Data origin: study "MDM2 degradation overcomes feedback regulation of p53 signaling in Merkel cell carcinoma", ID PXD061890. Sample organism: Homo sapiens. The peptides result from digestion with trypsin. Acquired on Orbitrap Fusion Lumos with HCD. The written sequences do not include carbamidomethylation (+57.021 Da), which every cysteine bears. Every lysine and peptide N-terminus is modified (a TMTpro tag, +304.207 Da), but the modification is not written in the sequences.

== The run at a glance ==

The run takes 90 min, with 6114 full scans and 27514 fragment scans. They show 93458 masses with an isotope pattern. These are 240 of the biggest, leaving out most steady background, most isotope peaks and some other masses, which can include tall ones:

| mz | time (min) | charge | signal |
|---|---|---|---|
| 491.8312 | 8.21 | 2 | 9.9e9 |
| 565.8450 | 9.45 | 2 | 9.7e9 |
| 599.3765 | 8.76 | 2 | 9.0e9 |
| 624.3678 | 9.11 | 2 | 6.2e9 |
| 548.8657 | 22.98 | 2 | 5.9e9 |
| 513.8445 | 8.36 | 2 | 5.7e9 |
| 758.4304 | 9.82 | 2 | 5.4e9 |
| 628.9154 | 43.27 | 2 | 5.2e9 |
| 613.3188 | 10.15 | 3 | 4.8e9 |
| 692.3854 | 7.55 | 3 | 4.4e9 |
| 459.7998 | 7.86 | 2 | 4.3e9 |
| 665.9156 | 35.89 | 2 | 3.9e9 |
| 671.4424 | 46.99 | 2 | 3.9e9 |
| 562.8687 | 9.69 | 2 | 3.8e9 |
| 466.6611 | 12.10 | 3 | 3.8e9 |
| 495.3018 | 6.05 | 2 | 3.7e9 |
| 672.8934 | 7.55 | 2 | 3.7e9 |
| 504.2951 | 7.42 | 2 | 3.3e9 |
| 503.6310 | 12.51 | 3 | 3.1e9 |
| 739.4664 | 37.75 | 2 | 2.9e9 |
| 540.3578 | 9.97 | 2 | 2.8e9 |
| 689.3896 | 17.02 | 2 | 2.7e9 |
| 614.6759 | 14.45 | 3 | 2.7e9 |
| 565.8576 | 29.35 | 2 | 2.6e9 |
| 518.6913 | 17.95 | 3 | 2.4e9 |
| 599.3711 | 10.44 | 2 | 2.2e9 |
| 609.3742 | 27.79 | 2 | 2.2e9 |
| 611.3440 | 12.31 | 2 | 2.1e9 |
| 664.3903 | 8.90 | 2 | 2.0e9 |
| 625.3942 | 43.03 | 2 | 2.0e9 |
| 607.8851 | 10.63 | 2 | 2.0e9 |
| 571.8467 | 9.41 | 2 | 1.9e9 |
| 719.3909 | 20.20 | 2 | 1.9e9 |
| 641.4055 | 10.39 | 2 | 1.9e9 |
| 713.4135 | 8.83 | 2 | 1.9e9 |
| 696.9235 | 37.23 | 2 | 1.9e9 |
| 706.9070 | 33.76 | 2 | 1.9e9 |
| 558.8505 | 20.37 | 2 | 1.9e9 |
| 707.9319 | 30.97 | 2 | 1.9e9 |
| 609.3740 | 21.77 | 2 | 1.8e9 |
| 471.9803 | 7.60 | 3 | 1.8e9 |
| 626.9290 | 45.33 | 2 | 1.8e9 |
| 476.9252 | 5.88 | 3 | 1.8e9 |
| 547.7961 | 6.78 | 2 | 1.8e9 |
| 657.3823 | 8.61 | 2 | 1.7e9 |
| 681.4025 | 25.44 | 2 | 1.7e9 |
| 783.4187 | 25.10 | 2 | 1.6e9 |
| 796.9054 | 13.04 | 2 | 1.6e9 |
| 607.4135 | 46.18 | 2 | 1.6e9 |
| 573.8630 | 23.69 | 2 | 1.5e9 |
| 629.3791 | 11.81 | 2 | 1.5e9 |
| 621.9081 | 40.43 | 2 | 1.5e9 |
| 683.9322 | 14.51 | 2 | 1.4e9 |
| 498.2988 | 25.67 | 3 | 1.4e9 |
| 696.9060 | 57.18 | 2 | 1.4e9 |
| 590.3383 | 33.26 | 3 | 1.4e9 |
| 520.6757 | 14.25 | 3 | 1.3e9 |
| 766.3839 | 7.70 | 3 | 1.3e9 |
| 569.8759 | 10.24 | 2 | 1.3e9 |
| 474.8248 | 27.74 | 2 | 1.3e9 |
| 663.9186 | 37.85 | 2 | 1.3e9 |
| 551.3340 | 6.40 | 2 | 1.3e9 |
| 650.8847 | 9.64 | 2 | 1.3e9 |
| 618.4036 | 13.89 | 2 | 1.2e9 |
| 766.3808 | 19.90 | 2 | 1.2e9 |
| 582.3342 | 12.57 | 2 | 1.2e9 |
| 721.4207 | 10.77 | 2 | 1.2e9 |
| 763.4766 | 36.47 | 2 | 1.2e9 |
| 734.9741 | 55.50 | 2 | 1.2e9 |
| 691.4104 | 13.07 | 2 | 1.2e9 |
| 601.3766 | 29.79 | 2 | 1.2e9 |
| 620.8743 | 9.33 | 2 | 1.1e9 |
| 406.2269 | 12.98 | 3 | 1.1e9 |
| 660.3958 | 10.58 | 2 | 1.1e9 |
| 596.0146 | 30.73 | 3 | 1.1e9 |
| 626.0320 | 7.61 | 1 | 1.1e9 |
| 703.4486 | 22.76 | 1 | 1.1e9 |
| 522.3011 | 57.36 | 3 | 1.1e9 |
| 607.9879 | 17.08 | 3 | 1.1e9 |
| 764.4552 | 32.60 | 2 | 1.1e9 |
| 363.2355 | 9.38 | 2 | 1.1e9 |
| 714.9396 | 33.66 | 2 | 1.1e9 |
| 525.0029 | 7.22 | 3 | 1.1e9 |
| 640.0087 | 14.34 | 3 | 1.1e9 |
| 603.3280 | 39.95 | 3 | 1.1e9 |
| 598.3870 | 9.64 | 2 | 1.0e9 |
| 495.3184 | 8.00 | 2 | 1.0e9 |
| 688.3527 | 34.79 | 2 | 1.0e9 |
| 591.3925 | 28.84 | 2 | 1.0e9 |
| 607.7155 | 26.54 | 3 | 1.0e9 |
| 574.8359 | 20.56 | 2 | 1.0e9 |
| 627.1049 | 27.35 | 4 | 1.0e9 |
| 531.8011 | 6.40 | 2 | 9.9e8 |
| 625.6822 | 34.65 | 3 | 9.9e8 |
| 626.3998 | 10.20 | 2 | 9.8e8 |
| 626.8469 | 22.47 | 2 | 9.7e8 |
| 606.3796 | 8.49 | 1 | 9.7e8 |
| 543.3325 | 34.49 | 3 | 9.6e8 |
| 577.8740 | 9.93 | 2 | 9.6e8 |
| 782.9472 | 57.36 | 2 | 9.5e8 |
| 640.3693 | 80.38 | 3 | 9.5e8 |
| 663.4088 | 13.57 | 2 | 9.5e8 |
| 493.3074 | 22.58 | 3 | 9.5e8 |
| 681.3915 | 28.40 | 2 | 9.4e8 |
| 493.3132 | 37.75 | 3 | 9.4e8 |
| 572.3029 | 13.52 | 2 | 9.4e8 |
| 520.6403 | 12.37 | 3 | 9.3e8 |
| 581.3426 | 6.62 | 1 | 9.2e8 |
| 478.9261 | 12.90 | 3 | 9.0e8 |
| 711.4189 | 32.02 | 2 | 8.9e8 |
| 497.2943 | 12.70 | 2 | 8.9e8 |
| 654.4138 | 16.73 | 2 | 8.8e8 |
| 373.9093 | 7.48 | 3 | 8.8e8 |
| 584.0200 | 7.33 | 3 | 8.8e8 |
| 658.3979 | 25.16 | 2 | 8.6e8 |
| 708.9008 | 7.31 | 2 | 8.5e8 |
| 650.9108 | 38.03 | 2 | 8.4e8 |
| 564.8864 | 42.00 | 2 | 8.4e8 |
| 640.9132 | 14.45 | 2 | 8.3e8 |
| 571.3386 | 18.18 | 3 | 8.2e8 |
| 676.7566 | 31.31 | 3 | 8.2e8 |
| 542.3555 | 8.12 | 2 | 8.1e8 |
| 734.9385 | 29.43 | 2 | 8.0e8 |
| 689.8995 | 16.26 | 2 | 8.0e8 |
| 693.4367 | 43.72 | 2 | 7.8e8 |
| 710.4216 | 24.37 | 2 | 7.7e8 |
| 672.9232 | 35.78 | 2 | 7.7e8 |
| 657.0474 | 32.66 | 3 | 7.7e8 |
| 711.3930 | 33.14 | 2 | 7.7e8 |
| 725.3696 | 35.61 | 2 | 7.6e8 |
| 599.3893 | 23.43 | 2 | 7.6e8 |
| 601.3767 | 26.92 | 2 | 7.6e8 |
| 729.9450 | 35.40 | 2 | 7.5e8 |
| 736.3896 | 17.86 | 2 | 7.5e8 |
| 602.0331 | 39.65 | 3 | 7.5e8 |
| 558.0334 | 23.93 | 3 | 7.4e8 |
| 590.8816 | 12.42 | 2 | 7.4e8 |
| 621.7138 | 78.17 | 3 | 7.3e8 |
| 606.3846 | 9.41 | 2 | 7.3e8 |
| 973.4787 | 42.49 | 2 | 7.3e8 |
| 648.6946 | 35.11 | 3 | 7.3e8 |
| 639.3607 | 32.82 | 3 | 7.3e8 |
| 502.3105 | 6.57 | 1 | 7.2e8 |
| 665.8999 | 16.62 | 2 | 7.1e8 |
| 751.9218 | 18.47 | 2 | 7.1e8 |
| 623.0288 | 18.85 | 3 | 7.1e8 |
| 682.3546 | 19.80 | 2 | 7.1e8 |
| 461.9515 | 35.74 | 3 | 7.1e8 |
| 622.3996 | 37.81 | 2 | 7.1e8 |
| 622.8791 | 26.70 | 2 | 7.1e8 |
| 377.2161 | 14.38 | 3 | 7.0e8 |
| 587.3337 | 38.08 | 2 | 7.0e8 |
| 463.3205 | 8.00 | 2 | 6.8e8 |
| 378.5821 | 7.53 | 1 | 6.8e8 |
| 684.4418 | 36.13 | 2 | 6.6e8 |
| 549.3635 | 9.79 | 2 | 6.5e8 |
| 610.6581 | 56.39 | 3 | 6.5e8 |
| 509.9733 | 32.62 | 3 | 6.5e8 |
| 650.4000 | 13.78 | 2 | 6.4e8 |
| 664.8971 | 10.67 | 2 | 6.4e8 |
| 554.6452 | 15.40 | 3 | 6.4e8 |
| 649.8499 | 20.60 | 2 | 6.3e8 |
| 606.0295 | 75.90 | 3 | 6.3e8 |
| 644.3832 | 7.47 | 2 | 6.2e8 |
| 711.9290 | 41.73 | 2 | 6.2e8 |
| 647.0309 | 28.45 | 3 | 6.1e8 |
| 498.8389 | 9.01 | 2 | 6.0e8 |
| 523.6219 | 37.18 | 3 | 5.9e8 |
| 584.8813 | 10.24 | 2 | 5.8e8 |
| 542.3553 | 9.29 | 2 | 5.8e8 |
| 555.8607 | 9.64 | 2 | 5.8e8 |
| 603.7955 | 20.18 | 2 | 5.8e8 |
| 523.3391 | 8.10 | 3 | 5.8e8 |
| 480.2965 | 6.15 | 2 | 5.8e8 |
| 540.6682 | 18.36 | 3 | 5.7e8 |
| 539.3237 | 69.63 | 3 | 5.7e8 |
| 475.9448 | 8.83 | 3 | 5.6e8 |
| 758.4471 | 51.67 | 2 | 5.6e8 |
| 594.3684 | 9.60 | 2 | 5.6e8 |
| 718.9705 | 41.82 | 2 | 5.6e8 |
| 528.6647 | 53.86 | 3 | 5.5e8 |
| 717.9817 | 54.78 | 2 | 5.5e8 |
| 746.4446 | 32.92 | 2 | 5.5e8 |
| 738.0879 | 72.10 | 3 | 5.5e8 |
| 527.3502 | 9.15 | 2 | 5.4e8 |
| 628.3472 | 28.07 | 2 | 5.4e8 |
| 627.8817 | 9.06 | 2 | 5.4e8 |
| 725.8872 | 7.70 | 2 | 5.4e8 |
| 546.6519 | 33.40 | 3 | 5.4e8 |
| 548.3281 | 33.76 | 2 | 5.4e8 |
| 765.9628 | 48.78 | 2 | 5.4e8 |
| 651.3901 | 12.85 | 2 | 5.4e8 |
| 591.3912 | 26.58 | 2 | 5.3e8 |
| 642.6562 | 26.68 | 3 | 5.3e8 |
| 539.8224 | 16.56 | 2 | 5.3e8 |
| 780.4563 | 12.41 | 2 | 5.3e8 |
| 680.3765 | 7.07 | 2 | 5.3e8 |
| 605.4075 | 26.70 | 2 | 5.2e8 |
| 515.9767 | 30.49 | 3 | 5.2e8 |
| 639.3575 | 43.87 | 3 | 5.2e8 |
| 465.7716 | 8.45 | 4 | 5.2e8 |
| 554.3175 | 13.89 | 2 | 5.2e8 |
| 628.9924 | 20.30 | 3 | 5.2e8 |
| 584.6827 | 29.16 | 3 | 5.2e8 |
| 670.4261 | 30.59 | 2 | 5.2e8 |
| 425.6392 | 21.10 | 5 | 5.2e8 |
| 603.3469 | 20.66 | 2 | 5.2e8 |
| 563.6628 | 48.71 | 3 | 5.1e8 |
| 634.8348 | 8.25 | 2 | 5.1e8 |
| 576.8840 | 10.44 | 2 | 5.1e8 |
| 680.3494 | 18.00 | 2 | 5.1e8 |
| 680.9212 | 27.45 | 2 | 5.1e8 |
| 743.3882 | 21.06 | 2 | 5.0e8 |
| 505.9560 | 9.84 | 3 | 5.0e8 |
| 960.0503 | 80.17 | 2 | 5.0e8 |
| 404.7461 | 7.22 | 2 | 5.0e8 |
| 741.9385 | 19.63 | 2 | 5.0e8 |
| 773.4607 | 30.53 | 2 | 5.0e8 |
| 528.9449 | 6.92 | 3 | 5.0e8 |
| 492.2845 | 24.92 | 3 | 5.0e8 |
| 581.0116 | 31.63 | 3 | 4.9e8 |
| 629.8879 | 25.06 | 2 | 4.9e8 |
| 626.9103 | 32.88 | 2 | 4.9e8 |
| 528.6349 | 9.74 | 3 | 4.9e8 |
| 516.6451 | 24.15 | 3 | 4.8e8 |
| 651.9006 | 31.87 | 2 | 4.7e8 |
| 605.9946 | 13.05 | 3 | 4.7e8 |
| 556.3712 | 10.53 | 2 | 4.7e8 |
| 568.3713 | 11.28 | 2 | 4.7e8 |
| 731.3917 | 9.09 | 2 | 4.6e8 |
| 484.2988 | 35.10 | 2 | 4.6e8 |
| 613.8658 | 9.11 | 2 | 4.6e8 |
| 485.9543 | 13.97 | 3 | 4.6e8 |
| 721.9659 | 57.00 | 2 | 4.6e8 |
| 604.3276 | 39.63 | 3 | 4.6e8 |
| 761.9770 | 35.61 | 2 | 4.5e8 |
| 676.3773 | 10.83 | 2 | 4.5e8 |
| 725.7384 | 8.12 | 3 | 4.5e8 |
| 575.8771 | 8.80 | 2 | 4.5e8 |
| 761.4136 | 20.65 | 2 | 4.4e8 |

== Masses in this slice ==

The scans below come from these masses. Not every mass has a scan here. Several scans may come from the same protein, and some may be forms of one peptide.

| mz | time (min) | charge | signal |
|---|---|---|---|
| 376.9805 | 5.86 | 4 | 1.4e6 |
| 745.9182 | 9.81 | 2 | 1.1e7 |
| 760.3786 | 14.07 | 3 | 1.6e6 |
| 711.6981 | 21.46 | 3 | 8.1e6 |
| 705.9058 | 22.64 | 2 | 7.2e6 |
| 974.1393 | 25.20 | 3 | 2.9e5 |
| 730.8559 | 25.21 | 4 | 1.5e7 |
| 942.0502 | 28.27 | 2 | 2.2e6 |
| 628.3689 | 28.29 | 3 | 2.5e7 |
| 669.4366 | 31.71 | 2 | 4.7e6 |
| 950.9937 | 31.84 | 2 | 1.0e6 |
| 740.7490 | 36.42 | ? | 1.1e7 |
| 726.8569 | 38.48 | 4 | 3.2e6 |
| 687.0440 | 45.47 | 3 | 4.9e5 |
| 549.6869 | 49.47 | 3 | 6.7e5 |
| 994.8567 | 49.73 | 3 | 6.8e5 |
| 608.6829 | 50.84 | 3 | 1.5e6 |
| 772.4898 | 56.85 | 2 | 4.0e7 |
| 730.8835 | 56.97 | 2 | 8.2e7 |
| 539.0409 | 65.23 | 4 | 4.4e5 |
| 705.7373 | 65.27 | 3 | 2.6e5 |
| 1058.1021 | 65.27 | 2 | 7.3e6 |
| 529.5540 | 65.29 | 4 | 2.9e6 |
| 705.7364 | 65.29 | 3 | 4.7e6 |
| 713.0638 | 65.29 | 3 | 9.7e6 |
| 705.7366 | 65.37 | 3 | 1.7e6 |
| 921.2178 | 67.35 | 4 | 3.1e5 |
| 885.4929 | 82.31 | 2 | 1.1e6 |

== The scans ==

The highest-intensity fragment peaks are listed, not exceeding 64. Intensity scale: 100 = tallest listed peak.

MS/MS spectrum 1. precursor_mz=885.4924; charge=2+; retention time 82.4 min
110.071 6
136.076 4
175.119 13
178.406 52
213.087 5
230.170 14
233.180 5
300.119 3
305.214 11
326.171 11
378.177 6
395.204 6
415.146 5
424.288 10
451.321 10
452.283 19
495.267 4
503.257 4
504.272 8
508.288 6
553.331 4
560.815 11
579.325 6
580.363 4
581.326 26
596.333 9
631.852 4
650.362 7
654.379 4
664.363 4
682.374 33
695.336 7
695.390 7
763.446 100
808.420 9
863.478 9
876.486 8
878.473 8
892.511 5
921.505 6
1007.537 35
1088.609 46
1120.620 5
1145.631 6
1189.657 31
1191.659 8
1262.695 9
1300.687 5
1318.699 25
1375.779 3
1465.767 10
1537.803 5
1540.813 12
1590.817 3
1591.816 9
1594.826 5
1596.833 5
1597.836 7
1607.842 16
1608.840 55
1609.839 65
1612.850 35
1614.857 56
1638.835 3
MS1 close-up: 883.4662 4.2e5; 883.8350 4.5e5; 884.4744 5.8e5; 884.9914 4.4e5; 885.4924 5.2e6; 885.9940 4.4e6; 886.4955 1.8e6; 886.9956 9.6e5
ID: FETPLDLAALYGR (prob. 99%)
Source protein: Ankyrin repeat and SAM domain-containing protein 1A (ANKS1A, Q92625)
Assignments:
m/z 763.446: y7
m/z 1088.609: y10
m/z 1007.537: b6
m/z 682.374: b3
m/z 1189.657: y11
m/z 581.326: b2
m/z 1318.699: y12
m/z 452.283: b1
m/z 175.119: y1
m/z 305.214: whole tag
m/z 326.171: internal PLD
m/z 424.288: a1
m/z 1262.695: b9
m/z 876.486: parent-18(2+)
m/z 1191.659: b8
m/z 878.473: y8
m/z 650.362: y6
m/z 378.177: y3-17
m/z 395.204: y3
m/z 579.325: y5
m/z 508.288: y4
m/z 892.511: b5
m/z 1120.620: b7
m/z 1300.687: y12-18
m/z 553.331: a2
m/z 654.379: a3
m/z 136.076: Imm-Y
m/z 664.363: b3-18
m/z 1375.779: b10

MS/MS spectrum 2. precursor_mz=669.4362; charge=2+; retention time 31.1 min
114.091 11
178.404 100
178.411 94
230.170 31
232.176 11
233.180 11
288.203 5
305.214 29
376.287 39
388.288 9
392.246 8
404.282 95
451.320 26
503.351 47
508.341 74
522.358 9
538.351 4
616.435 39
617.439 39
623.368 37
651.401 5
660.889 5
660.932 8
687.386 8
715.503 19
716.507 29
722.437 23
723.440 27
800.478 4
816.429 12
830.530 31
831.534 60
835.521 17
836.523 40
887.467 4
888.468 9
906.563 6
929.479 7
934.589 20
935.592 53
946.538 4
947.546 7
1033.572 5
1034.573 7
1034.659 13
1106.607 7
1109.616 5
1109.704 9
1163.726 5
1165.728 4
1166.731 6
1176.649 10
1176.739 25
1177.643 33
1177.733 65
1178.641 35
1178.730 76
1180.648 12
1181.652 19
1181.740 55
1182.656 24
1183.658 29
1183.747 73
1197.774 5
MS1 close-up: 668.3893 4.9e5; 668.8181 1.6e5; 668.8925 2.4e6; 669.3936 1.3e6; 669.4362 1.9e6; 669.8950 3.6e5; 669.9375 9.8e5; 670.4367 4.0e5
ID: VVLVDGK (prob. 99%)
Source protein: Ankyrin repeat and SAM domain-containing protein 1A (ANKS1A, Q92625)
Assignments:
m/z 404.282: b1
m/z 508.341: y2
m/z 503.351: b2
m/z 376.287: a1
m/z 616.435: b3
m/z 623.368: y3
m/z 830.530: b5
m/z 305.214: whole tag
m/z 451.320: y1
m/z 722.437: y4
m/z 934.589: y6
m/z 715.503: b4
m/z 835.521: y5

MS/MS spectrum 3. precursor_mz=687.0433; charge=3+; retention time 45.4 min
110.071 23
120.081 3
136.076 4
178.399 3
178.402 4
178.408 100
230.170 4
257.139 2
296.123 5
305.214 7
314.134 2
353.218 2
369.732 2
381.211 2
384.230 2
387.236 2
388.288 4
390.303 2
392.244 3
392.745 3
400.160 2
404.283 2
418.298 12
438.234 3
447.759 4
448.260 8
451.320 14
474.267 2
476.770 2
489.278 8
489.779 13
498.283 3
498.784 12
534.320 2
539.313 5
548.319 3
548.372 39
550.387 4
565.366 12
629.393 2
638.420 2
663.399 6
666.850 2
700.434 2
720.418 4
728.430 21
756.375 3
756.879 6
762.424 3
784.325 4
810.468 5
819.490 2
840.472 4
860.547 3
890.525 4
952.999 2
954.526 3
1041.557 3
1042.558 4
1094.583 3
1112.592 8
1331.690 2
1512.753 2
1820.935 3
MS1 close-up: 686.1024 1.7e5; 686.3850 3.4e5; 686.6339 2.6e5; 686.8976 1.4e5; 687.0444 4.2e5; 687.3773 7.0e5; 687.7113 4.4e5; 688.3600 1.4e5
ID: LFYPESAHFDPK (prob. 99%)
Source protein: CMP-N-acetylneuraminate-beta-galactosamide-alpha-2,3-sialyltransferase 4 (ST3GAL4, Q11206)
Assignments:
m/z 548.372: y2
m/z 110.071: Imm-H
m/z 728.430: b3
m/z 451.320: y1
m/z 418.298: b1
m/z 565.366: b2
m/z 1112.592: b7
m/z 305.214: whole tag
m/z 663.399: y3
m/z 810.468: y4
m/z 296.123: internal PES-18
m/z 136.076: Imm-Y
m/z 1042.558: b6 13C
m/z 1041.557: b6
m/z 120.081: Imm-F
m/z 756.375: b10(2+)
m/z 1094.583: b7-18
m/z 954.526: b5
m/z 474.267: y5(2+)
m/z 700.434: a3
m/z 390.303: a1
m/z 400.160: internal HFD
m/z 314.134: internal PES
m/z 1331.690: y9

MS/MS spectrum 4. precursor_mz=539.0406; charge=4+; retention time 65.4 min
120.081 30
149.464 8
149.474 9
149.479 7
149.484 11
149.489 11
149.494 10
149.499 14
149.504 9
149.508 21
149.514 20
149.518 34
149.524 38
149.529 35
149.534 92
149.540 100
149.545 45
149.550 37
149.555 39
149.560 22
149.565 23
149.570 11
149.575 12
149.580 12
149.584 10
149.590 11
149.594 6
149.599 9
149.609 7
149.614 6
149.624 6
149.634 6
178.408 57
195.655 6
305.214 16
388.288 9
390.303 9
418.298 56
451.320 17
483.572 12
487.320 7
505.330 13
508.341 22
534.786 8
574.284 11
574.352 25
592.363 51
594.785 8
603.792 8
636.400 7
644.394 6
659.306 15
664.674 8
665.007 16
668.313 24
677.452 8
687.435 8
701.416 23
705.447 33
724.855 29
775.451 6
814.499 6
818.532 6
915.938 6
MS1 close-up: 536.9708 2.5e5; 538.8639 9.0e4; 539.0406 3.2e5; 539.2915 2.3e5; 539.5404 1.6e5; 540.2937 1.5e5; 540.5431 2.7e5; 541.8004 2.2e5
ID: ISSLLEEQFQQGK + a calcium ion in place of two protons (+37.947 Da) (site open) (prob. 90%)
Source protein: Small ribosomal subunit protein eS8 (RPS8, P62241)
Assignments:
m/z 418.298: b1
m/z 592.363: b3
m/z 705.447: b4
m/z 120.081: Imm-F
m/z 724.855: y9(2+)
m/z 574.352: b3-18
m/z 668.313: y8(2+)
m/z 508.341: y2
m/z 451.320: y1
m/z 305.214: whole tag
m/z 659.306: y8-18(2+)
m/z 505.330: b2
m/z 390.303: a1
m/z 534.786: parent-17(4+)
m/z 687.435: b4-18
m/z 677.452: a4
m/z 594.785: y7-18(2+)
m/z 603.792: y7(2+)
m/z 636.400: y3
m/z 487.320: b2-18
m/z 818.532: b5

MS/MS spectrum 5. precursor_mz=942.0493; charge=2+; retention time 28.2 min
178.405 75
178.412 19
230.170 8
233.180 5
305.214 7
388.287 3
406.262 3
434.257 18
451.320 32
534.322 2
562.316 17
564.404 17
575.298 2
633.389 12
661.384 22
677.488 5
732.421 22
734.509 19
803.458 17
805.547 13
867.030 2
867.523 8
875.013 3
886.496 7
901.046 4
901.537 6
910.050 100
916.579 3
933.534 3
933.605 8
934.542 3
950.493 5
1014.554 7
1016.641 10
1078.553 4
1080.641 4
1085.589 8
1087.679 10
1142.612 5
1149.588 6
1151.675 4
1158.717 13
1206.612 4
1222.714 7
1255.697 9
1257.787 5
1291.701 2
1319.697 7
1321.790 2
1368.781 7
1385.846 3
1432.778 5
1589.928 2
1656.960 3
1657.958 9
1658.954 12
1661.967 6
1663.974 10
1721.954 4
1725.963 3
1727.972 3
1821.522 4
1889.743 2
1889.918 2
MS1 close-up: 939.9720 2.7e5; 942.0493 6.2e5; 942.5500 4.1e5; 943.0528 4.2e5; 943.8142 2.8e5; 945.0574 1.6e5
ID: EQVAAM[+15.9949]QAGLLK (prob. 99%)
Source protein: E3 ubiquitin-protein ligase HECTD3 (HECTD3, Q5T447)
Assignments:
m/z 910.050: parent-64(2+)
m/z 451.320: y1
m/z 661.384: b3
m/z 732.421: b4
m/z 734.509: y4
m/z 434.257: b1
m/z 562.316: b2
m/z 803.458: b5
m/z 564.404: y2
m/z 805.547: y5
m/z 1158.717: y9-64
m/z 633.389: a3
m/z 1087.679: y8-64
m/z 1016.641: y7-64
m/z 1255.697: b10-64
m/z 1085.589: b8-64
m/z 933.605: y6
m/z 1319.697: b10
m/z 1014.554: b7-64
m/z 305.214: whole tag
m/z 1368.781: b11-64
m/z 886.496: b6-64
m/z 1222.714: y9
m/z 1149.588: b8
m/z 677.488: y3
m/z 950.493: b6
m/z 1142.612: b9-64
m/z 1257.787: y10-64
m/z 1432.778: b11
m/z 1151.675: y8
m/z 1080.641: y7
m/z 1078.553: b7
m/z 1206.612: b9
m/z 406.262: a1
m/z 1385.846: y11-64
m/z 916.579: y6-17
m/z 933.534: parent-17(2+)
m/z 1321.790: y10
m/z 534.322: a2
m/z 1291.701: a10

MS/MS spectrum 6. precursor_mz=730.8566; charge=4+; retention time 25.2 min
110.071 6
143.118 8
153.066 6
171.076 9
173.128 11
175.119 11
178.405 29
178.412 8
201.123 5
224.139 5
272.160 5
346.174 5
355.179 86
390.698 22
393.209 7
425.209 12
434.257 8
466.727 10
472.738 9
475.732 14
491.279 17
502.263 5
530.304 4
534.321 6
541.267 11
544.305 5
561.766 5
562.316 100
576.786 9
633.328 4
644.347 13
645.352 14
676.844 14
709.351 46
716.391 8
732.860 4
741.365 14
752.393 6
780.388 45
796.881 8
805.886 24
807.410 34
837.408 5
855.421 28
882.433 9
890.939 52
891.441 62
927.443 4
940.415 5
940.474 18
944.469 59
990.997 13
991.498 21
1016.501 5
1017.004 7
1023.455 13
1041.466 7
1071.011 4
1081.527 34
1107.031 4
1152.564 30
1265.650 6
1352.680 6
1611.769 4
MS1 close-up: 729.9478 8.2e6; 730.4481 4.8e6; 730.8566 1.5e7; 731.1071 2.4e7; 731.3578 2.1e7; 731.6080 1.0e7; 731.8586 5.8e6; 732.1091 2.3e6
ID: EGAM[+15.9949]ACTVAVEESIAHHYNNQIR (prob. 99%)
Source protein: NADPH-dependent 3-demethoxyubiquinone 3-hydroxylase, mitochondrial (COQ7, Q99807)
Assignments:
m/z 562.316: b3
m/z 891.441: y15(2+) 13C
m/z 944.469: y7
m/z 890.939: y15(2+)
m/z 709.351: b4
m/z 780.388: b5
m/z 807.410: y6
m/z 1081.527: y8
m/z 1152.564: y9
m/z 855.421: y14(2+)
m/z 805.886: y13(2+)
m/z 991.498: y17(2+) 13C
m/z 940.474: y16(2+)
m/z 491.279: b2
m/z 741.365: y12(2+)
m/z 676.844: y11(2+)
m/z 645.352: b4-64
m/z 990.997: y17(2+)
m/z 644.347: y5
m/z 1023.455: b7-18
m/z 173.128: internal TV-28
m/z 541.267: y8(2+)
m/z 175.119: y1
m/z 472.738: y7(2+)
m/z 576.786: y9(2+)
m/z 882.433: y15-17(2+)
m/z 434.257: b1
m/z 796.881: y13-18(2+)
m/z 716.391: b5-64
m/z 1041.466: b7
m/z 1352.680: y11
m/z 534.321: a3
m/z 752.393: a5
m/z 110.071: Imm-H
m/z 1265.650: y10
m/z 544.305: b3-18
m/z 201.123: internal TV
m/z 940.415: b6
m/z 272.160: internal TVA
m/z 530.304: y4
m/z 927.443: y7-17
m/z 633.328: y10(2+)
m/z 1071.011: y18(2+)

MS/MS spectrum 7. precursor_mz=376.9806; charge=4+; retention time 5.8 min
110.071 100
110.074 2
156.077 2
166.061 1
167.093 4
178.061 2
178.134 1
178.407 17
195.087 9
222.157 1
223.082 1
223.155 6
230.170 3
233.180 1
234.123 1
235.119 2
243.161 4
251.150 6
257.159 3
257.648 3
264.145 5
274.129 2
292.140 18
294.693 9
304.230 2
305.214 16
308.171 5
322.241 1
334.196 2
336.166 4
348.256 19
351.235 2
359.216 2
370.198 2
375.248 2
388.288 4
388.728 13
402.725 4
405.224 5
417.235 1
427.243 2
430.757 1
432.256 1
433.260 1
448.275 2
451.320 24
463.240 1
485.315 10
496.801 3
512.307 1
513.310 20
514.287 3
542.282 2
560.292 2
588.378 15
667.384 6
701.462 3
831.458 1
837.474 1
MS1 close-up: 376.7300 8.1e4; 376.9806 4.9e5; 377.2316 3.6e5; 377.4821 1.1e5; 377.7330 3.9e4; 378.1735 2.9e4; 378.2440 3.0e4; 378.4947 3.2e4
ID: AHPGHLHK (prob. 99%)
Source protein: Insulin-like growth factor-binding protein-like 1 (IGFBPL1, Q8WX77)
Assignments:
m/z 110.071: Imm-H
m/z 451.320: y1
m/z 513.310: b2
m/z 348.256: a1
m/z 292.140: internal HPG
m/z 305.214: whole tag
m/z 588.378: y2
m/z 485.315: a2
m/z 195.087: internal GH
m/z 294.693: y2(2+)
m/z 251.150: internal HL
m/z 667.384: b4
m/z 223.155: internal HL-28
m/z 405.224: internal PGHL
m/z 308.171: internal GHL
m/z 167.093: internal GH-28
m/z 402.725: b5(2+)
m/z 701.462: y3
m/z 496.801: y6(2+)
m/z 257.159: b2(2+)
m/z 542.282: internal PGHLH
m/z 334.196: b4(2+)
m/z 448.275: y5(2+)
m/z 235.119: internal HP
m/z 351.235: y3(2+)

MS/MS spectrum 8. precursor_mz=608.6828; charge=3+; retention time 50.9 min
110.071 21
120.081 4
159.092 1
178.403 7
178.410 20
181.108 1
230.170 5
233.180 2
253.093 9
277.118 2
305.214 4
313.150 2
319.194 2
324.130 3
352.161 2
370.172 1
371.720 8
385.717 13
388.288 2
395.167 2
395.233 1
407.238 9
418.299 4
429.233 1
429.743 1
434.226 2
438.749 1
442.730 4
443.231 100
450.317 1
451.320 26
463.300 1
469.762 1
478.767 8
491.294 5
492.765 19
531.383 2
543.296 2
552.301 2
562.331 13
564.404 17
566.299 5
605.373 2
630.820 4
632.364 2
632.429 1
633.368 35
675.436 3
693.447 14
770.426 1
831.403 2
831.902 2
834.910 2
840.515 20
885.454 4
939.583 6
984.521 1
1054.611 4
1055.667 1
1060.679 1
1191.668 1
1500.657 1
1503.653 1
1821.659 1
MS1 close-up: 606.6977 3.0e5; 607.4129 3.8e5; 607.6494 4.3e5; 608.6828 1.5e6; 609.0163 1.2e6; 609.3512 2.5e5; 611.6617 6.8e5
ID: WAAHDVFELK (prob. 99%)
Source protein: DNA excision repair protein ERCC-6-like 2 (ERCC6L2, Q5T890)
Assignments:
m/z 443.231: b5(2+)
m/z 633.368: b3
m/z 451.320: y1
m/z 110.071: Imm-H
m/z 840.515: y4
m/z 492.765: b6(2+)
m/z 564.404: y2
m/z 693.447: y3
m/z 385.717: b4(2+)
m/z 562.331: b2
m/z 253.093: internal HD
m/z 939.583: y5
m/z 491.294: b1
m/z 566.299: b7(2+)
m/z 1054.611: y6
m/z 305.214: whole tag
m/z 630.820: b8(2+)
m/z 885.454: b5
m/z 120.081: Imm-F
m/z 675.436: y3-18
m/z 324.130: internal AHD
m/z 434.226: b5-18(2+)
m/z 352.161: internal HDV
m/z 605.373: a3
m/z 395.167: internal AAHD
m/z 277.118: internal FE
m/z 1191.668: y7
m/z 463.300: a1
m/z 770.426: b4
m/z 984.521: b6
m/z 159.092: Imm-W

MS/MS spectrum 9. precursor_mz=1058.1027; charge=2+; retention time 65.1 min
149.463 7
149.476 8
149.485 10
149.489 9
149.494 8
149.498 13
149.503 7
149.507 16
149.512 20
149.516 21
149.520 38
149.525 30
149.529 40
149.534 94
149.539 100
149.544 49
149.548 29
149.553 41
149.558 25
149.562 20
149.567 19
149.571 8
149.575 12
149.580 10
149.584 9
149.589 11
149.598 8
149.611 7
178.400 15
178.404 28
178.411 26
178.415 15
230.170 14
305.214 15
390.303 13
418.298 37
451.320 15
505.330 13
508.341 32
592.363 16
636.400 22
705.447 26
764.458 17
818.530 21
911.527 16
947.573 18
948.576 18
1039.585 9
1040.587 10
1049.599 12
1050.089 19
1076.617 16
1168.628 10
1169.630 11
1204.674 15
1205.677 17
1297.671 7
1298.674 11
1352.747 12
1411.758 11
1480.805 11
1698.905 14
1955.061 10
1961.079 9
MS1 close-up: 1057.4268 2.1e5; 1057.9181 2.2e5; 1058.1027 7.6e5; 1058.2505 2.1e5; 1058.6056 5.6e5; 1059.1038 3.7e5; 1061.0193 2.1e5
Against scan 4, the neutral mass is about 37.94 Da lighter. Recurring here: scan 4's b1, b2, b3, b4, b5, y1, y2 and y3.
ID: ISSLLEEQFQQGK (prob. 99%)
Source protein: Small ribosomal subunit protein eS8 (RPS8, P62241)
Assignments:
m/z 418.298: b1
m/z 508.341: y2
m/z 705.447: b4
m/z 636.400: y3
m/z 818.530: b5
m/z 948.576: b6 13C
m/z 947.573: b6
m/z 764.458: y4
m/z 1205.677: b8 13C
m/z 592.363: b3
m/z 911.527: y5
m/z 1076.617: b7
m/z 451.320: y1
m/z 305.214: whole tag
m/z 1204.674: b8
m/z 505.330: b2
m/z 390.303: a1
m/z 1298.674: y8 13C
m/z 1169.630: y7 13C
m/z 1040.587: y6 13C
m/z 1168.628: y7
m/z 1039.585: y6
m/z 1297.671: y8

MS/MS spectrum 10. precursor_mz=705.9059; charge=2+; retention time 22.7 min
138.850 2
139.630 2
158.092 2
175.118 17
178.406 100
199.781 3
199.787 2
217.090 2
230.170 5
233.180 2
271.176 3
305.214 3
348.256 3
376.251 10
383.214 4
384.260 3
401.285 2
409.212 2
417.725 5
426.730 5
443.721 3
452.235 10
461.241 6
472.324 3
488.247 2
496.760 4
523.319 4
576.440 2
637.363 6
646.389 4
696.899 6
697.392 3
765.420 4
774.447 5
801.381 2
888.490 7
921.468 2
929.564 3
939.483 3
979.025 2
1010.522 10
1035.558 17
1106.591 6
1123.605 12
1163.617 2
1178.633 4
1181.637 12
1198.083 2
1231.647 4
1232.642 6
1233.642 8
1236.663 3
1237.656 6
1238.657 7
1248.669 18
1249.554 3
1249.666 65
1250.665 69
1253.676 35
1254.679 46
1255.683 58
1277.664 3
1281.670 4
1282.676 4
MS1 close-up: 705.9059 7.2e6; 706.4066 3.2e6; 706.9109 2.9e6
ID: AFNQSSALIR (prob. 99%)
Source protein: Zinc finger protein 397 (ZNF397, Q8NF99)
Assignments:
m/z 1035.558: y9
m/z 175.118: y1
m/z 1123.605: b8
m/z 376.251: b1
m/z 1010.522: b7
m/z 888.490: y8
m/z 696.899: parent-18(2+)
m/z 637.363: b3
m/z 774.447: y7
m/z 523.319: b2
m/z 646.389: y6
m/z 765.420: b4
m/z 384.260: y3-17
m/z 697.392: parent-17(2+)
m/z 305.214: whole tag
m/z 472.324: y4
m/z 271.176: y2-17
m/z 348.256: a1
m/z 939.483: b6
m/z 158.092: y1-17
m/z 401.285: y3
m/z 921.468: b6-18

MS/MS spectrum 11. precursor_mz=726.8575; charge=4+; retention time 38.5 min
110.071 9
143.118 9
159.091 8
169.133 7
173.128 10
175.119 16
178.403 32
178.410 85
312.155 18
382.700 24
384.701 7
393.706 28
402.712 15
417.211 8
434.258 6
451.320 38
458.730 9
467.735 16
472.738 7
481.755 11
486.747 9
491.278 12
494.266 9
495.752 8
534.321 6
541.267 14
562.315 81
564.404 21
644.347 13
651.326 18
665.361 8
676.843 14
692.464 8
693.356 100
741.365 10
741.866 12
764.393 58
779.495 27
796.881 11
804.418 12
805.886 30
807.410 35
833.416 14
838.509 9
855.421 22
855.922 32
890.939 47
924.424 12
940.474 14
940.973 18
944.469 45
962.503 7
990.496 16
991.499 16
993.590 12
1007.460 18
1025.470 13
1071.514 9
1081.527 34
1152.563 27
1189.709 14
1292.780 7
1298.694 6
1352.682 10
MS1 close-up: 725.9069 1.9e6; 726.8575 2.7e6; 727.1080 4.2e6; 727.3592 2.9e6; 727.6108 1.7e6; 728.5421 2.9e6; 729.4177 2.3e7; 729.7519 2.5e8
Compared with scan 6, this peptide measures about 16.00 Da lighter. The peaks in common include scan 6's y9, y11, y11(2+), y12(2+), y13(2+), y14(2+), y15(2+) and y16(2+). Moved by the same mass: that scan's b4 to 693.356, b5 to 764.393, b6 to 924.424, b7 to 1025.470.
ID: EGAMACTVAVEESIAHHYNNQIR (prob. 99%)
Source protein: NADPH-dependent 3-demethoxyubiquinone 3-hydroxylase, mitochondrial (COQ7, Q99807)
Assignments:
m/z 693.356: b4
m/z 562.315: b3
m/z 764.393: b5
m/z 890.939: y15(2+)
m/z 944.469: y7
m/z 807.410: y6
m/z 1081.527: y8
m/z 855.922: y14(2+) 13C
m/z 805.886: y13(2+)
m/z 1152.563: y9
m/z 855.421: y14(2+)
m/z 940.973: y16(2+) 13C
m/z 1007.460: b7-18
m/z 175.119: y1
m/z 676.843: y11(2+)
m/z 541.267: y8(2+)
m/z 940.474: y16(2+)
m/z 1025.470: b7
m/z 644.347: y5
m/z 924.424: b6
m/z 491.278: b2
m/z 741.866: y12(2+) 13C
m/z 796.881: y13-18(2+)
m/z 741.365: y12(2+)
m/z 1352.682: y11
m/z 110.071: Imm-H
m/z 665.361: a4
m/z 472.738: y7(2+)
m/z 434.258: b1
m/z 534.321: a3

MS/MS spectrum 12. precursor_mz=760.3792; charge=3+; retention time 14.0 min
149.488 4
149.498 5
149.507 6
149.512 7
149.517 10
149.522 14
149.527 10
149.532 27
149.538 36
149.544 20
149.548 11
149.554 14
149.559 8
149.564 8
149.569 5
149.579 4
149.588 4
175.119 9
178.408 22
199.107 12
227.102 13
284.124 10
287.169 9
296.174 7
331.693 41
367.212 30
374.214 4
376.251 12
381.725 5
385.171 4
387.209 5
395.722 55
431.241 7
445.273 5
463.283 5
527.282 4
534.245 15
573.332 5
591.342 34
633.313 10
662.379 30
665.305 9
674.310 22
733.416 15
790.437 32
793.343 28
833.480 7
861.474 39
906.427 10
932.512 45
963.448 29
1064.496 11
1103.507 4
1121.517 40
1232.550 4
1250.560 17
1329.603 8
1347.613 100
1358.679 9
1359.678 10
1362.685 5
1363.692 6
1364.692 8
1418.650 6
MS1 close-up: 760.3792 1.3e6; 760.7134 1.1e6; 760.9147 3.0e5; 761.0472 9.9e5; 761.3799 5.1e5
ID: ASQAAGAAPEGTGLCVCAQR (prob. 99%)
Source protein: Insulin-like growth factor-binding protein-like 1 (IGFBPL1, Q8WX77)
Assignments:
m/z 1347.613: y12
m/z 932.512: b8
m/z 1121.517: y10
m/z 861.474: b7
m/z 591.342: b3
m/z 790.437: b6
m/z 662.379: b4
m/z 963.448: y8
m/z 793.343: y6
m/z 674.310: y12(2+)
m/z 1250.560: y11
m/z 733.416: b5
m/z 534.245: y4
m/z 227.102: internal PE
m/z 376.251: b1
m/z 199.107: internal PE-28
m/z 1064.496: y9
m/z 284.124: internal PEG
m/z 906.427: y7
m/z 633.313: y5
m/z 665.305: y12-18(2+)
m/z 175.119: y1
m/z 1329.603: y12-18
m/z 833.480: a7
m/z 1418.650: y13
m/z 463.283: b2
m/z 445.273: b2-18
m/z 573.332: b3-18
m/z 1232.550: y11-18
m/z 374.214: y3
m/z 385.171: internal PEGT
m/z 1103.507: y10-18

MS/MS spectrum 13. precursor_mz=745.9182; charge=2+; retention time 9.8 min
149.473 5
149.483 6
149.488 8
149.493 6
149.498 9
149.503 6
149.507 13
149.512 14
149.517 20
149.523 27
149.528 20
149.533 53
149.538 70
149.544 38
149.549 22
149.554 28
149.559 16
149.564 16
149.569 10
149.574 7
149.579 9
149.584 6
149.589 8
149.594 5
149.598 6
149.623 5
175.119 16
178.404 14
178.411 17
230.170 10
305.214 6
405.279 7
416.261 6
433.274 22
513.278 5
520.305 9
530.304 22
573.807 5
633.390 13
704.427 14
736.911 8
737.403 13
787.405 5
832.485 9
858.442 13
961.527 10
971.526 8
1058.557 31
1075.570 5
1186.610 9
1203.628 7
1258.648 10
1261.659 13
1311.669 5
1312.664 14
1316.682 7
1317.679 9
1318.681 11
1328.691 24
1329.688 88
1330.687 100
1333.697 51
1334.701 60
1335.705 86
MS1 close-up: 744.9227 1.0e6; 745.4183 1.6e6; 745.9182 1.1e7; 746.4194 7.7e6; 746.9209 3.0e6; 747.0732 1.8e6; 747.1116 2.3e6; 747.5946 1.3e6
ID: QSLAQENAGLR (prob. 99%)
Source protein: Protein Hook homolog 2 (HOOK2, Q96ED9)
Assignments:
m/z 1058.557: y10
m/z 433.274: b1
m/z 530.304: y5
m/z 175.119: y1
m/z 704.427: b4
m/z 737.403: parent-17(2+)
m/z 633.390: b3
m/z 858.442: y8
m/z 961.527: b6
m/z 520.305: b2
m/z 832.485: b5
m/z 1186.610: b9-17
m/z 971.526: y9
m/z 736.911: parent-18(2+)
m/z 405.279: a1
m/z 1203.628: b9
m/z 305.214: whole tag
m/z 416.261: y4
m/z 513.278: y5-17
m/z 787.405: y7
m/z 1075.570: b7

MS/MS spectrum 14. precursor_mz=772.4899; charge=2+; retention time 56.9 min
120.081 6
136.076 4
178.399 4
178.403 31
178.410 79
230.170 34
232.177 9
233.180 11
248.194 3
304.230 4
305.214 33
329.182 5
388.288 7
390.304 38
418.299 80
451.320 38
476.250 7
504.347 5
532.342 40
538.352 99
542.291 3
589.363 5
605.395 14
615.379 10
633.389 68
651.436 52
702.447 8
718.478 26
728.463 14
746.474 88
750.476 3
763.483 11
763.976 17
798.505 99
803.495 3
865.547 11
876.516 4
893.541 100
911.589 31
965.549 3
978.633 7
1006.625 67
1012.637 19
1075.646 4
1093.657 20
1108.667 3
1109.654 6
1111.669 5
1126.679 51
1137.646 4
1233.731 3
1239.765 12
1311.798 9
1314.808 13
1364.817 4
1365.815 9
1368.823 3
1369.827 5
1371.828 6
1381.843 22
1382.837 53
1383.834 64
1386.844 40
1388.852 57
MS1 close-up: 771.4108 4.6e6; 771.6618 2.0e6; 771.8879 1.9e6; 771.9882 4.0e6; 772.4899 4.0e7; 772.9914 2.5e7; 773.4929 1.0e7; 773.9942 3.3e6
ID: INTIFISK (prob. 99%)
Source protein: General transcription and DNA repair factor IIH helicase/translocase subunit XPB (ERCC3, P19447)
Assignments:
m/z 893.541: b5
m/z 538.352: y2
m/z 798.505: y4
m/z 746.474: b4
m/z 418.299: b1
m/z 633.389: b3
m/z 1006.625: b6
m/z 651.436: y3
m/z 1126.679: y7
m/z 532.342: b2
m/z 390.304: a1
m/z 451.320: y1
m/z 305.214: whole tag
m/z 911.589: y5
m/z 718.478: a4
m/z 1093.657: b7
m/z 1012.637: y6
m/z 763.976: parent-17(2+)
m/z 605.395: a3
m/z 728.463: b4-18
m/z 865.547: a5
m/z 763.483: parent-18(2+)
m/z 615.379: b3-18
m/z 476.250: internal NTIF
m/z 978.633: a6
m/z 120.081: Imm-F
m/z 1109.654: y7-17
m/z 504.347: a2
m/z 329.182: internal NTI
m/z 1075.646: b7-18
m/z 876.516: b5-17
m/z 1108.667: y7-18

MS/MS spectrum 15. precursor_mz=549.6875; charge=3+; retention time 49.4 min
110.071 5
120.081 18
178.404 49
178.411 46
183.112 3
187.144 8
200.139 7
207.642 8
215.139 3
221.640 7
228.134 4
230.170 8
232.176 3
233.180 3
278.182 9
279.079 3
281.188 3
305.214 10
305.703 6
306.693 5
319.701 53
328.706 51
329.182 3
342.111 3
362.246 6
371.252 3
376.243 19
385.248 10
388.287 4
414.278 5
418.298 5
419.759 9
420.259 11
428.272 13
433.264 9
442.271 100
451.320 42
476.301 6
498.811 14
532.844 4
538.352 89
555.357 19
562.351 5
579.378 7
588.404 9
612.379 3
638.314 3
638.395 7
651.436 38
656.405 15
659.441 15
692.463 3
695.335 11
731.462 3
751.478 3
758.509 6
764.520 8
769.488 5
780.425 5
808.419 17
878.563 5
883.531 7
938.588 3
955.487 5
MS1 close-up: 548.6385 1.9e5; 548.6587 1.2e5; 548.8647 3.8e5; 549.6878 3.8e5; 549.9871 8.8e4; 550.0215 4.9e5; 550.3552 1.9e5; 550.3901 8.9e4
ID: HLTLNLLSK (prob. 99%)
Source protein: Roquin-2 (RC3H2, Q9HBD1)
Assignments:
m/z 442.271: b1
m/z 538.352: y2
m/z 319.701: b3-18(2+)
m/z 328.706: b3(2+)
m/z 451.320: y1
m/z 651.436: y3
m/z 555.357: b2
m/z 376.243: b4-18(2+)
m/z 656.405: b3
m/z 498.811: b6(2+)
m/z 385.248: b4(2+)
m/z 305.214: whole tag
m/z 278.182: b2(2+)
m/z 433.264: b5-18(2+)
m/z 764.520: y4
m/z 187.144: internal LT-28
m/z 638.395: b3-18
m/z 200.139: internal LN-28
m/z 883.531: b5
m/z 221.640: b1(2+)
m/z 110.071: Imm-H
m/z 414.278: a1
m/z 878.563: y5
m/z 769.488: b4
m/z 228.134: internal LN
m/z 329.182: internal TLN
m/z 215.139: internal LT
m/z 751.478: b4-18

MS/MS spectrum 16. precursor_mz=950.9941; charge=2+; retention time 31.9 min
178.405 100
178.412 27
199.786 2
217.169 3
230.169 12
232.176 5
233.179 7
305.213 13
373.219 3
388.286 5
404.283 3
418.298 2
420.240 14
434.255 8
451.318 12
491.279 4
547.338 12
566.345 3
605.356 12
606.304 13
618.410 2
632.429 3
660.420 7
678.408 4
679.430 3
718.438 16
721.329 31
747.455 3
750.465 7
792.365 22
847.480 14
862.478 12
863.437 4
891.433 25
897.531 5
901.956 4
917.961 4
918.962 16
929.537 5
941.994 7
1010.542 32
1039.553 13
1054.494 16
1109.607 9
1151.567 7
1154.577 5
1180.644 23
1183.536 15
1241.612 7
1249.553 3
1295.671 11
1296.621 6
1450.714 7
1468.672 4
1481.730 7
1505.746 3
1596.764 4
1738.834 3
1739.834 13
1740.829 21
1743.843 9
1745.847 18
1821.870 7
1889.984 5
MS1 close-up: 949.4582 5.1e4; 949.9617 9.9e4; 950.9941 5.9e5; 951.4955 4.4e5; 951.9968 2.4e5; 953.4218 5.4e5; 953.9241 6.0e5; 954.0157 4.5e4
ID: DADDAVYELN[-17.0265]GK (prob. 75%); else anything else (prob. 25%)
Source protein: Serine/arginine-rich splicing factor 4 (SRSF4, Q08170) (or a close relative), if the peptide is right
Assignments:
m/z 1010.542: y6
m/z 721.329: b4
m/z 891.433: b6
m/z 1180.644: y8
m/z 792.365: b5
m/z 718.438: y4
m/z 1054.494: b7
m/z 1183.536: b8
m/z 847.480: y5
m/z 420.240: b1
m/z 606.304: b3
m/z 305.213: whole tag
m/z 451.318: y1
m/z 605.356: y3
m/z 1295.671: y9
m/z 1109.607: y7
m/z 1481.730: y11
m/z 1296.621: b9
m/z 491.279: b2
m/z 863.437: a6

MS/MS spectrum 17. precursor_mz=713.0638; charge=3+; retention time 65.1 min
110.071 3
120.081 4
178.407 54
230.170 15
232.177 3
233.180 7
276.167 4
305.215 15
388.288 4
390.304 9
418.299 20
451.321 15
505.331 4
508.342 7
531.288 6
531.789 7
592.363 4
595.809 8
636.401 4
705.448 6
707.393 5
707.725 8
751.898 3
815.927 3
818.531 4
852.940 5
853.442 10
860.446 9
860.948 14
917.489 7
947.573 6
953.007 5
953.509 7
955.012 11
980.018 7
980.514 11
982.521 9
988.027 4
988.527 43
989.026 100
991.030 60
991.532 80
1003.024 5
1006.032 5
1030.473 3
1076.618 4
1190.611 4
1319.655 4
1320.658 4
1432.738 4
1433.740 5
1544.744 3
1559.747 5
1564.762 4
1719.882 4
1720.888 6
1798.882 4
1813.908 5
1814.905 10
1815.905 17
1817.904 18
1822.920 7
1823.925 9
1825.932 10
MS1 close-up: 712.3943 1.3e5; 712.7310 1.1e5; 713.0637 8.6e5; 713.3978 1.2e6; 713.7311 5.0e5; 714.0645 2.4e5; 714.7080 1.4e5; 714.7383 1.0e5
ID: no confident match

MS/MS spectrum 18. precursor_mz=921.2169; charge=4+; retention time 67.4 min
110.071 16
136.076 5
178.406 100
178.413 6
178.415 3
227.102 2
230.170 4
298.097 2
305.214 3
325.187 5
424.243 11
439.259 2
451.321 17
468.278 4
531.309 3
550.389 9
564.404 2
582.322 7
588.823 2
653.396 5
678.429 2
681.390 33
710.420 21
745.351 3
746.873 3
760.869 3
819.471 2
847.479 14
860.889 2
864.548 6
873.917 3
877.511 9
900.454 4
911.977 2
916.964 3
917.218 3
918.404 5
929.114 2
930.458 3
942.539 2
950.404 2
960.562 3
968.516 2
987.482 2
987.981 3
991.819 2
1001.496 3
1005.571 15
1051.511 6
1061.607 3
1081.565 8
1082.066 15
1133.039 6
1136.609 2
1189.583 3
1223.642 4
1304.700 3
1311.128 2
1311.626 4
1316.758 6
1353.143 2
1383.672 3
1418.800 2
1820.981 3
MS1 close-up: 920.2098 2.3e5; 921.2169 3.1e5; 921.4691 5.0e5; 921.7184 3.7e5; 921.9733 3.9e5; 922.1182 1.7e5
ID: YNVPVQMSCHPELNQYIQDTLHCVK (prob. 99%)
Source protein: Mitotic spindle assembly checkpoint protein MAD2B (MAD2L2, Q9UI95)
Assignments:
m/z 681.390: b3
m/z 710.420: y3
m/z 451.321: y1
m/z 110.071: Imm-H
m/z 1082.066: y15(2+) 13C
m/z 1005.571: b6
m/z 847.479: y4
m/z 424.243: y4(2+)
m/z 550.389: y2
m/z 877.511: b5
m/z 1081.565: y15(2+)
m/z 582.322: b2
m/z 1051.511: b15(2+)
m/z 1133.039: b16(2+)
m/z 136.076: Imm-Y
m/z 325.187: internal PVQ
m/z 653.396: a3
m/z 468.278: b1
m/z 1311.626: b19(2+) 13C
m/z 1223.642: b8
m/z 1304.700: y8
m/z 987.981: b14(2+) 13C
m/z 1061.607: y6
m/z 960.562: y5
m/z 916.964: parent-17(4+)
m/z 760.869: b10(2+)
m/z 917.218: parent-17(4+) 13C
m/z 305.214: whole tag
m/z 1383.672: b9
m/z 930.458: b13(2+)
m/z 1189.583: b17(2+)
m/z 745.351: internal PELNQY
m/z 531.309: y6(2+)
m/z 873.917: b12(2+)
m/z 298.097: internal CH
m/z 227.102: internal PE
m/z 987.482: b14(2+)
m/z 588.823: y7(2+)
m/z 1136.609: b7
m/z 1311.128: b19(2+)
m/z 968.516: y13(2+)
m/z 1353.143: b20-17(2+)
m/z 911.977: y12(2+)

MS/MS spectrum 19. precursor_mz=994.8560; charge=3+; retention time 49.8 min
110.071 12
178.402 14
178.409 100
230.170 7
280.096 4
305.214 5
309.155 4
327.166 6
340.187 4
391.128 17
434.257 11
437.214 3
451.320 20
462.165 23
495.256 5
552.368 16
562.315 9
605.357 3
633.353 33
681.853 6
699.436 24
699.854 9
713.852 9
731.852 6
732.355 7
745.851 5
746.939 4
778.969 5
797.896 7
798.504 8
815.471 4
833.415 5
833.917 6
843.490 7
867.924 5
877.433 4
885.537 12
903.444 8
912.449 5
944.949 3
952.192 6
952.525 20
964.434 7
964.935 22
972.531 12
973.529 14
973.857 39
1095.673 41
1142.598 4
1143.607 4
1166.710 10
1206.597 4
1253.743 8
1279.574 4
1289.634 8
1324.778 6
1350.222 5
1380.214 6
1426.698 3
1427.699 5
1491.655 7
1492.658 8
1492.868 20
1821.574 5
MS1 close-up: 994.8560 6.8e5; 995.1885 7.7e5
ID: EQAPLEM[+15.9949]SM[+15.9949]HPAASAPLSVFTK (prob. 99%)
Source protein: Transcription initiation factor TFIID subunit 2 (TAF2, Q6P1X5)
Assignments:
m/z 1095.673: y7
m/z 973.857: parent-64(3+) 13C
m/z 633.353: b3
m/z 699.436: y3
m/z 451.320: y1
m/z 1492.868: y12
m/z 552.368: y2
m/z 973.529: parent-64(3+)
m/z 110.071: Imm-H
m/z 885.537: y5
m/z 972.531: b6
m/z 434.257: b1
m/z 1166.710: y8
m/z 562.315: b2
m/z 1253.743: y9
m/z 1289.634: b9-64
m/z 798.504: y4
m/z 843.490: b5
m/z 1324.778: y10
m/z 327.166: internal PAAS
m/z 305.214: whole tag
m/z 1427.699: b10-64 13C
m/z 745.851: b10(2+)
m/z 495.256: internal PAASAP
m/z 815.471: y13(2+)
m/z 1206.597: b8
m/z 1143.607: b8-64 13C
m/z 746.939: y12(2+)
m/z 340.187: internal PLE
m/z 1142.598: b8-64
m/z 605.357: a3
m/z 1426.698: b10-64

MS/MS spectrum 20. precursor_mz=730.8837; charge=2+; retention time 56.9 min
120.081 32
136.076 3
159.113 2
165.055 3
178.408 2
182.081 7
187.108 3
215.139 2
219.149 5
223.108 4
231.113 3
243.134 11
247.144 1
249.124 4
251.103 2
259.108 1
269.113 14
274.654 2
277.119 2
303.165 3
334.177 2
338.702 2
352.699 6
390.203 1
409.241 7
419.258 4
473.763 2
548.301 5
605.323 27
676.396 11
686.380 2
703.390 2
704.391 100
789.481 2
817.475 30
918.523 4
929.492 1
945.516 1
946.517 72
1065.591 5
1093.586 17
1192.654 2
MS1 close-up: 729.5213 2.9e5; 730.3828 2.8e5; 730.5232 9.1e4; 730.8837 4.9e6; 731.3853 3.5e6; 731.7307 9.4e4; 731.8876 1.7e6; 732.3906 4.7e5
ID: NEGVIEFVSY (prob. 99%)
Source protein: Serine/arginine-rich splicing factor 4 (SRSF4, Q08170)
Assignments:
m/z 704.391: b4
m/z 946.517: b6
m/z 120.081: Imm-F
m/z 817.475: b5
m/z 605.323: b3
m/z 1093.586: b7
m/z 269.113: y2
m/z 243.134: internal IE
m/z 676.396: a4
m/z 182.081: y1
m/z 219.149: internal FV-28
m/z 1065.591: a7
m/z 548.301: b2
m/z 918.523: a6
m/z 419.258: b1
m/z 249.124: internal EF-28
m/z 136.076: Imm-Y
m/z 187.108: internal VS
m/z 215.139: internal IE-28
m/z 686.380: b4-18
m/z 789.481: a5
m/z 334.177: internal FVS
m/z 277.119: internal EF
m/z 159.113: internal VS-28
m/z 1192.654: b8
m/z 251.103: y2-18
m/z 390.203: internal IEF
m/z 929.492: b6-17
m/z 259.108: internal EF-18
m/z 247.144: internal FV

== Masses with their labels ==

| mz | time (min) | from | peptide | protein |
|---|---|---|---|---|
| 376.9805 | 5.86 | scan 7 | AHPGHLHK | IGFBPL1 |
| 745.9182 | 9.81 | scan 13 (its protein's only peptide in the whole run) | QSLAQENAGLR | HOOK2 (rests on one peptide) |
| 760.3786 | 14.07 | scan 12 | ASQAAGAAPEGTGLCVCAQR | IGFBPL1 |
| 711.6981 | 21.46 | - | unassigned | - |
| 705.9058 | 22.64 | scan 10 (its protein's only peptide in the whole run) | AFNQSSALIR | ZNF397 (rests on one peptide) |
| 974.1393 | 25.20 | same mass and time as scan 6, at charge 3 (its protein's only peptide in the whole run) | EGAM[+15.9949]ACTVAVEESIAHHYNNQIR | COQ7 (rests on one peptide) |
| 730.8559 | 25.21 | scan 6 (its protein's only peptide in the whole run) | EGAM[+15.9949]ACTVAVEESIAHHYNNQIR | COQ7 (rests on one peptide) |
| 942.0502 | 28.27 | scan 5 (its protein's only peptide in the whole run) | EQVAAM[+15.9949]QAGLLK | HECTD3 (rests on one peptide) |
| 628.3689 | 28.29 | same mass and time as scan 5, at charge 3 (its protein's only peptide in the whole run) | EQVAAM[+15.9949]QAGLLK | HECTD3 (rests on one peptide) |
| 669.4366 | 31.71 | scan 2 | VVLVDGK | ANKS1A |
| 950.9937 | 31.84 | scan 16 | DADDAVYELN[-17.0265]GK (uncertain) | SRSF4 (or a close relative), if the peptide is right |
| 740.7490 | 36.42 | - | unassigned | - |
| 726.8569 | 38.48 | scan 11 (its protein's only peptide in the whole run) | EGAMACTVAVEESIAHHYNNQIR | COQ7 (rests on one peptide) |
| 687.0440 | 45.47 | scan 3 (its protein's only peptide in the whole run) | LFYPESAHFDPK | ST3GAL4 (rests on one peptide) |
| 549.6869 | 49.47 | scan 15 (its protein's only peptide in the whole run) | HLTLNLLSK | RC3H2 (rests on one peptide) |
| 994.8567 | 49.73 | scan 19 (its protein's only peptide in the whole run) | EQAPLEM[+15.9949]SM[+15.9949]HPAASAPLSVFTK | TAF2 (rests on one peptide) |
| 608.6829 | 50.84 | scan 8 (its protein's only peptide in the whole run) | WAAHDVFELK | ERCC6L2 (rests on one peptide) |
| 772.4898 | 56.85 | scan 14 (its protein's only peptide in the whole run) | INTIFISK | ERCC3 (rests on one peptide) |
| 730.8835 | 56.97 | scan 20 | NEGVIEFVSY | SRSF4 |
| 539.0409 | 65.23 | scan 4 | ISSLLEEQFQQGK with a calcium ion in place of two protons (+37.947 Da) (unlocalised) | RPS8 |
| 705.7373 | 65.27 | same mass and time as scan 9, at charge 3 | ISSLLEEQFQQGK | RPS8 |
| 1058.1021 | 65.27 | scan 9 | ISSLLEEQFQQGK | RPS8 |
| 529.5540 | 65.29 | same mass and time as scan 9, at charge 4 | ISSLLEEQFQQGK | RPS8 |
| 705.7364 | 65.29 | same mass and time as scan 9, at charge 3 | ISSLLEEQFQQGK | RPS8 |
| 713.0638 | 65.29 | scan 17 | unassigned | - |
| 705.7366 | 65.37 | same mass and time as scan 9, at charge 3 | ISSLLEEQFQQGK | RPS8 |
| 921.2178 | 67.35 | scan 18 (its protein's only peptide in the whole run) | YNVPVQMSCHPELNQYIQDTLHCVK | MAD2L2 (rests on one peptide) |
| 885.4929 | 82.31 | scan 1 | FETPLDLAALYGR | ANKS1A |

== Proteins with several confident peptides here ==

- Scans 1 and 2: 2 peptides of Ankyrin repeat and SAM domain-containing protein 1A (ANKS1A, Q92625). These scans cover residues 182-194 and 466-472 of its 1134 residues.
- Scans 7 and 12: 2 peptides of Insulin-like growth factor-binding protein-like 1 (IGFBPL1, Q8WX77). These scans cover residues 92-111 and 138-145 of its 278 residues.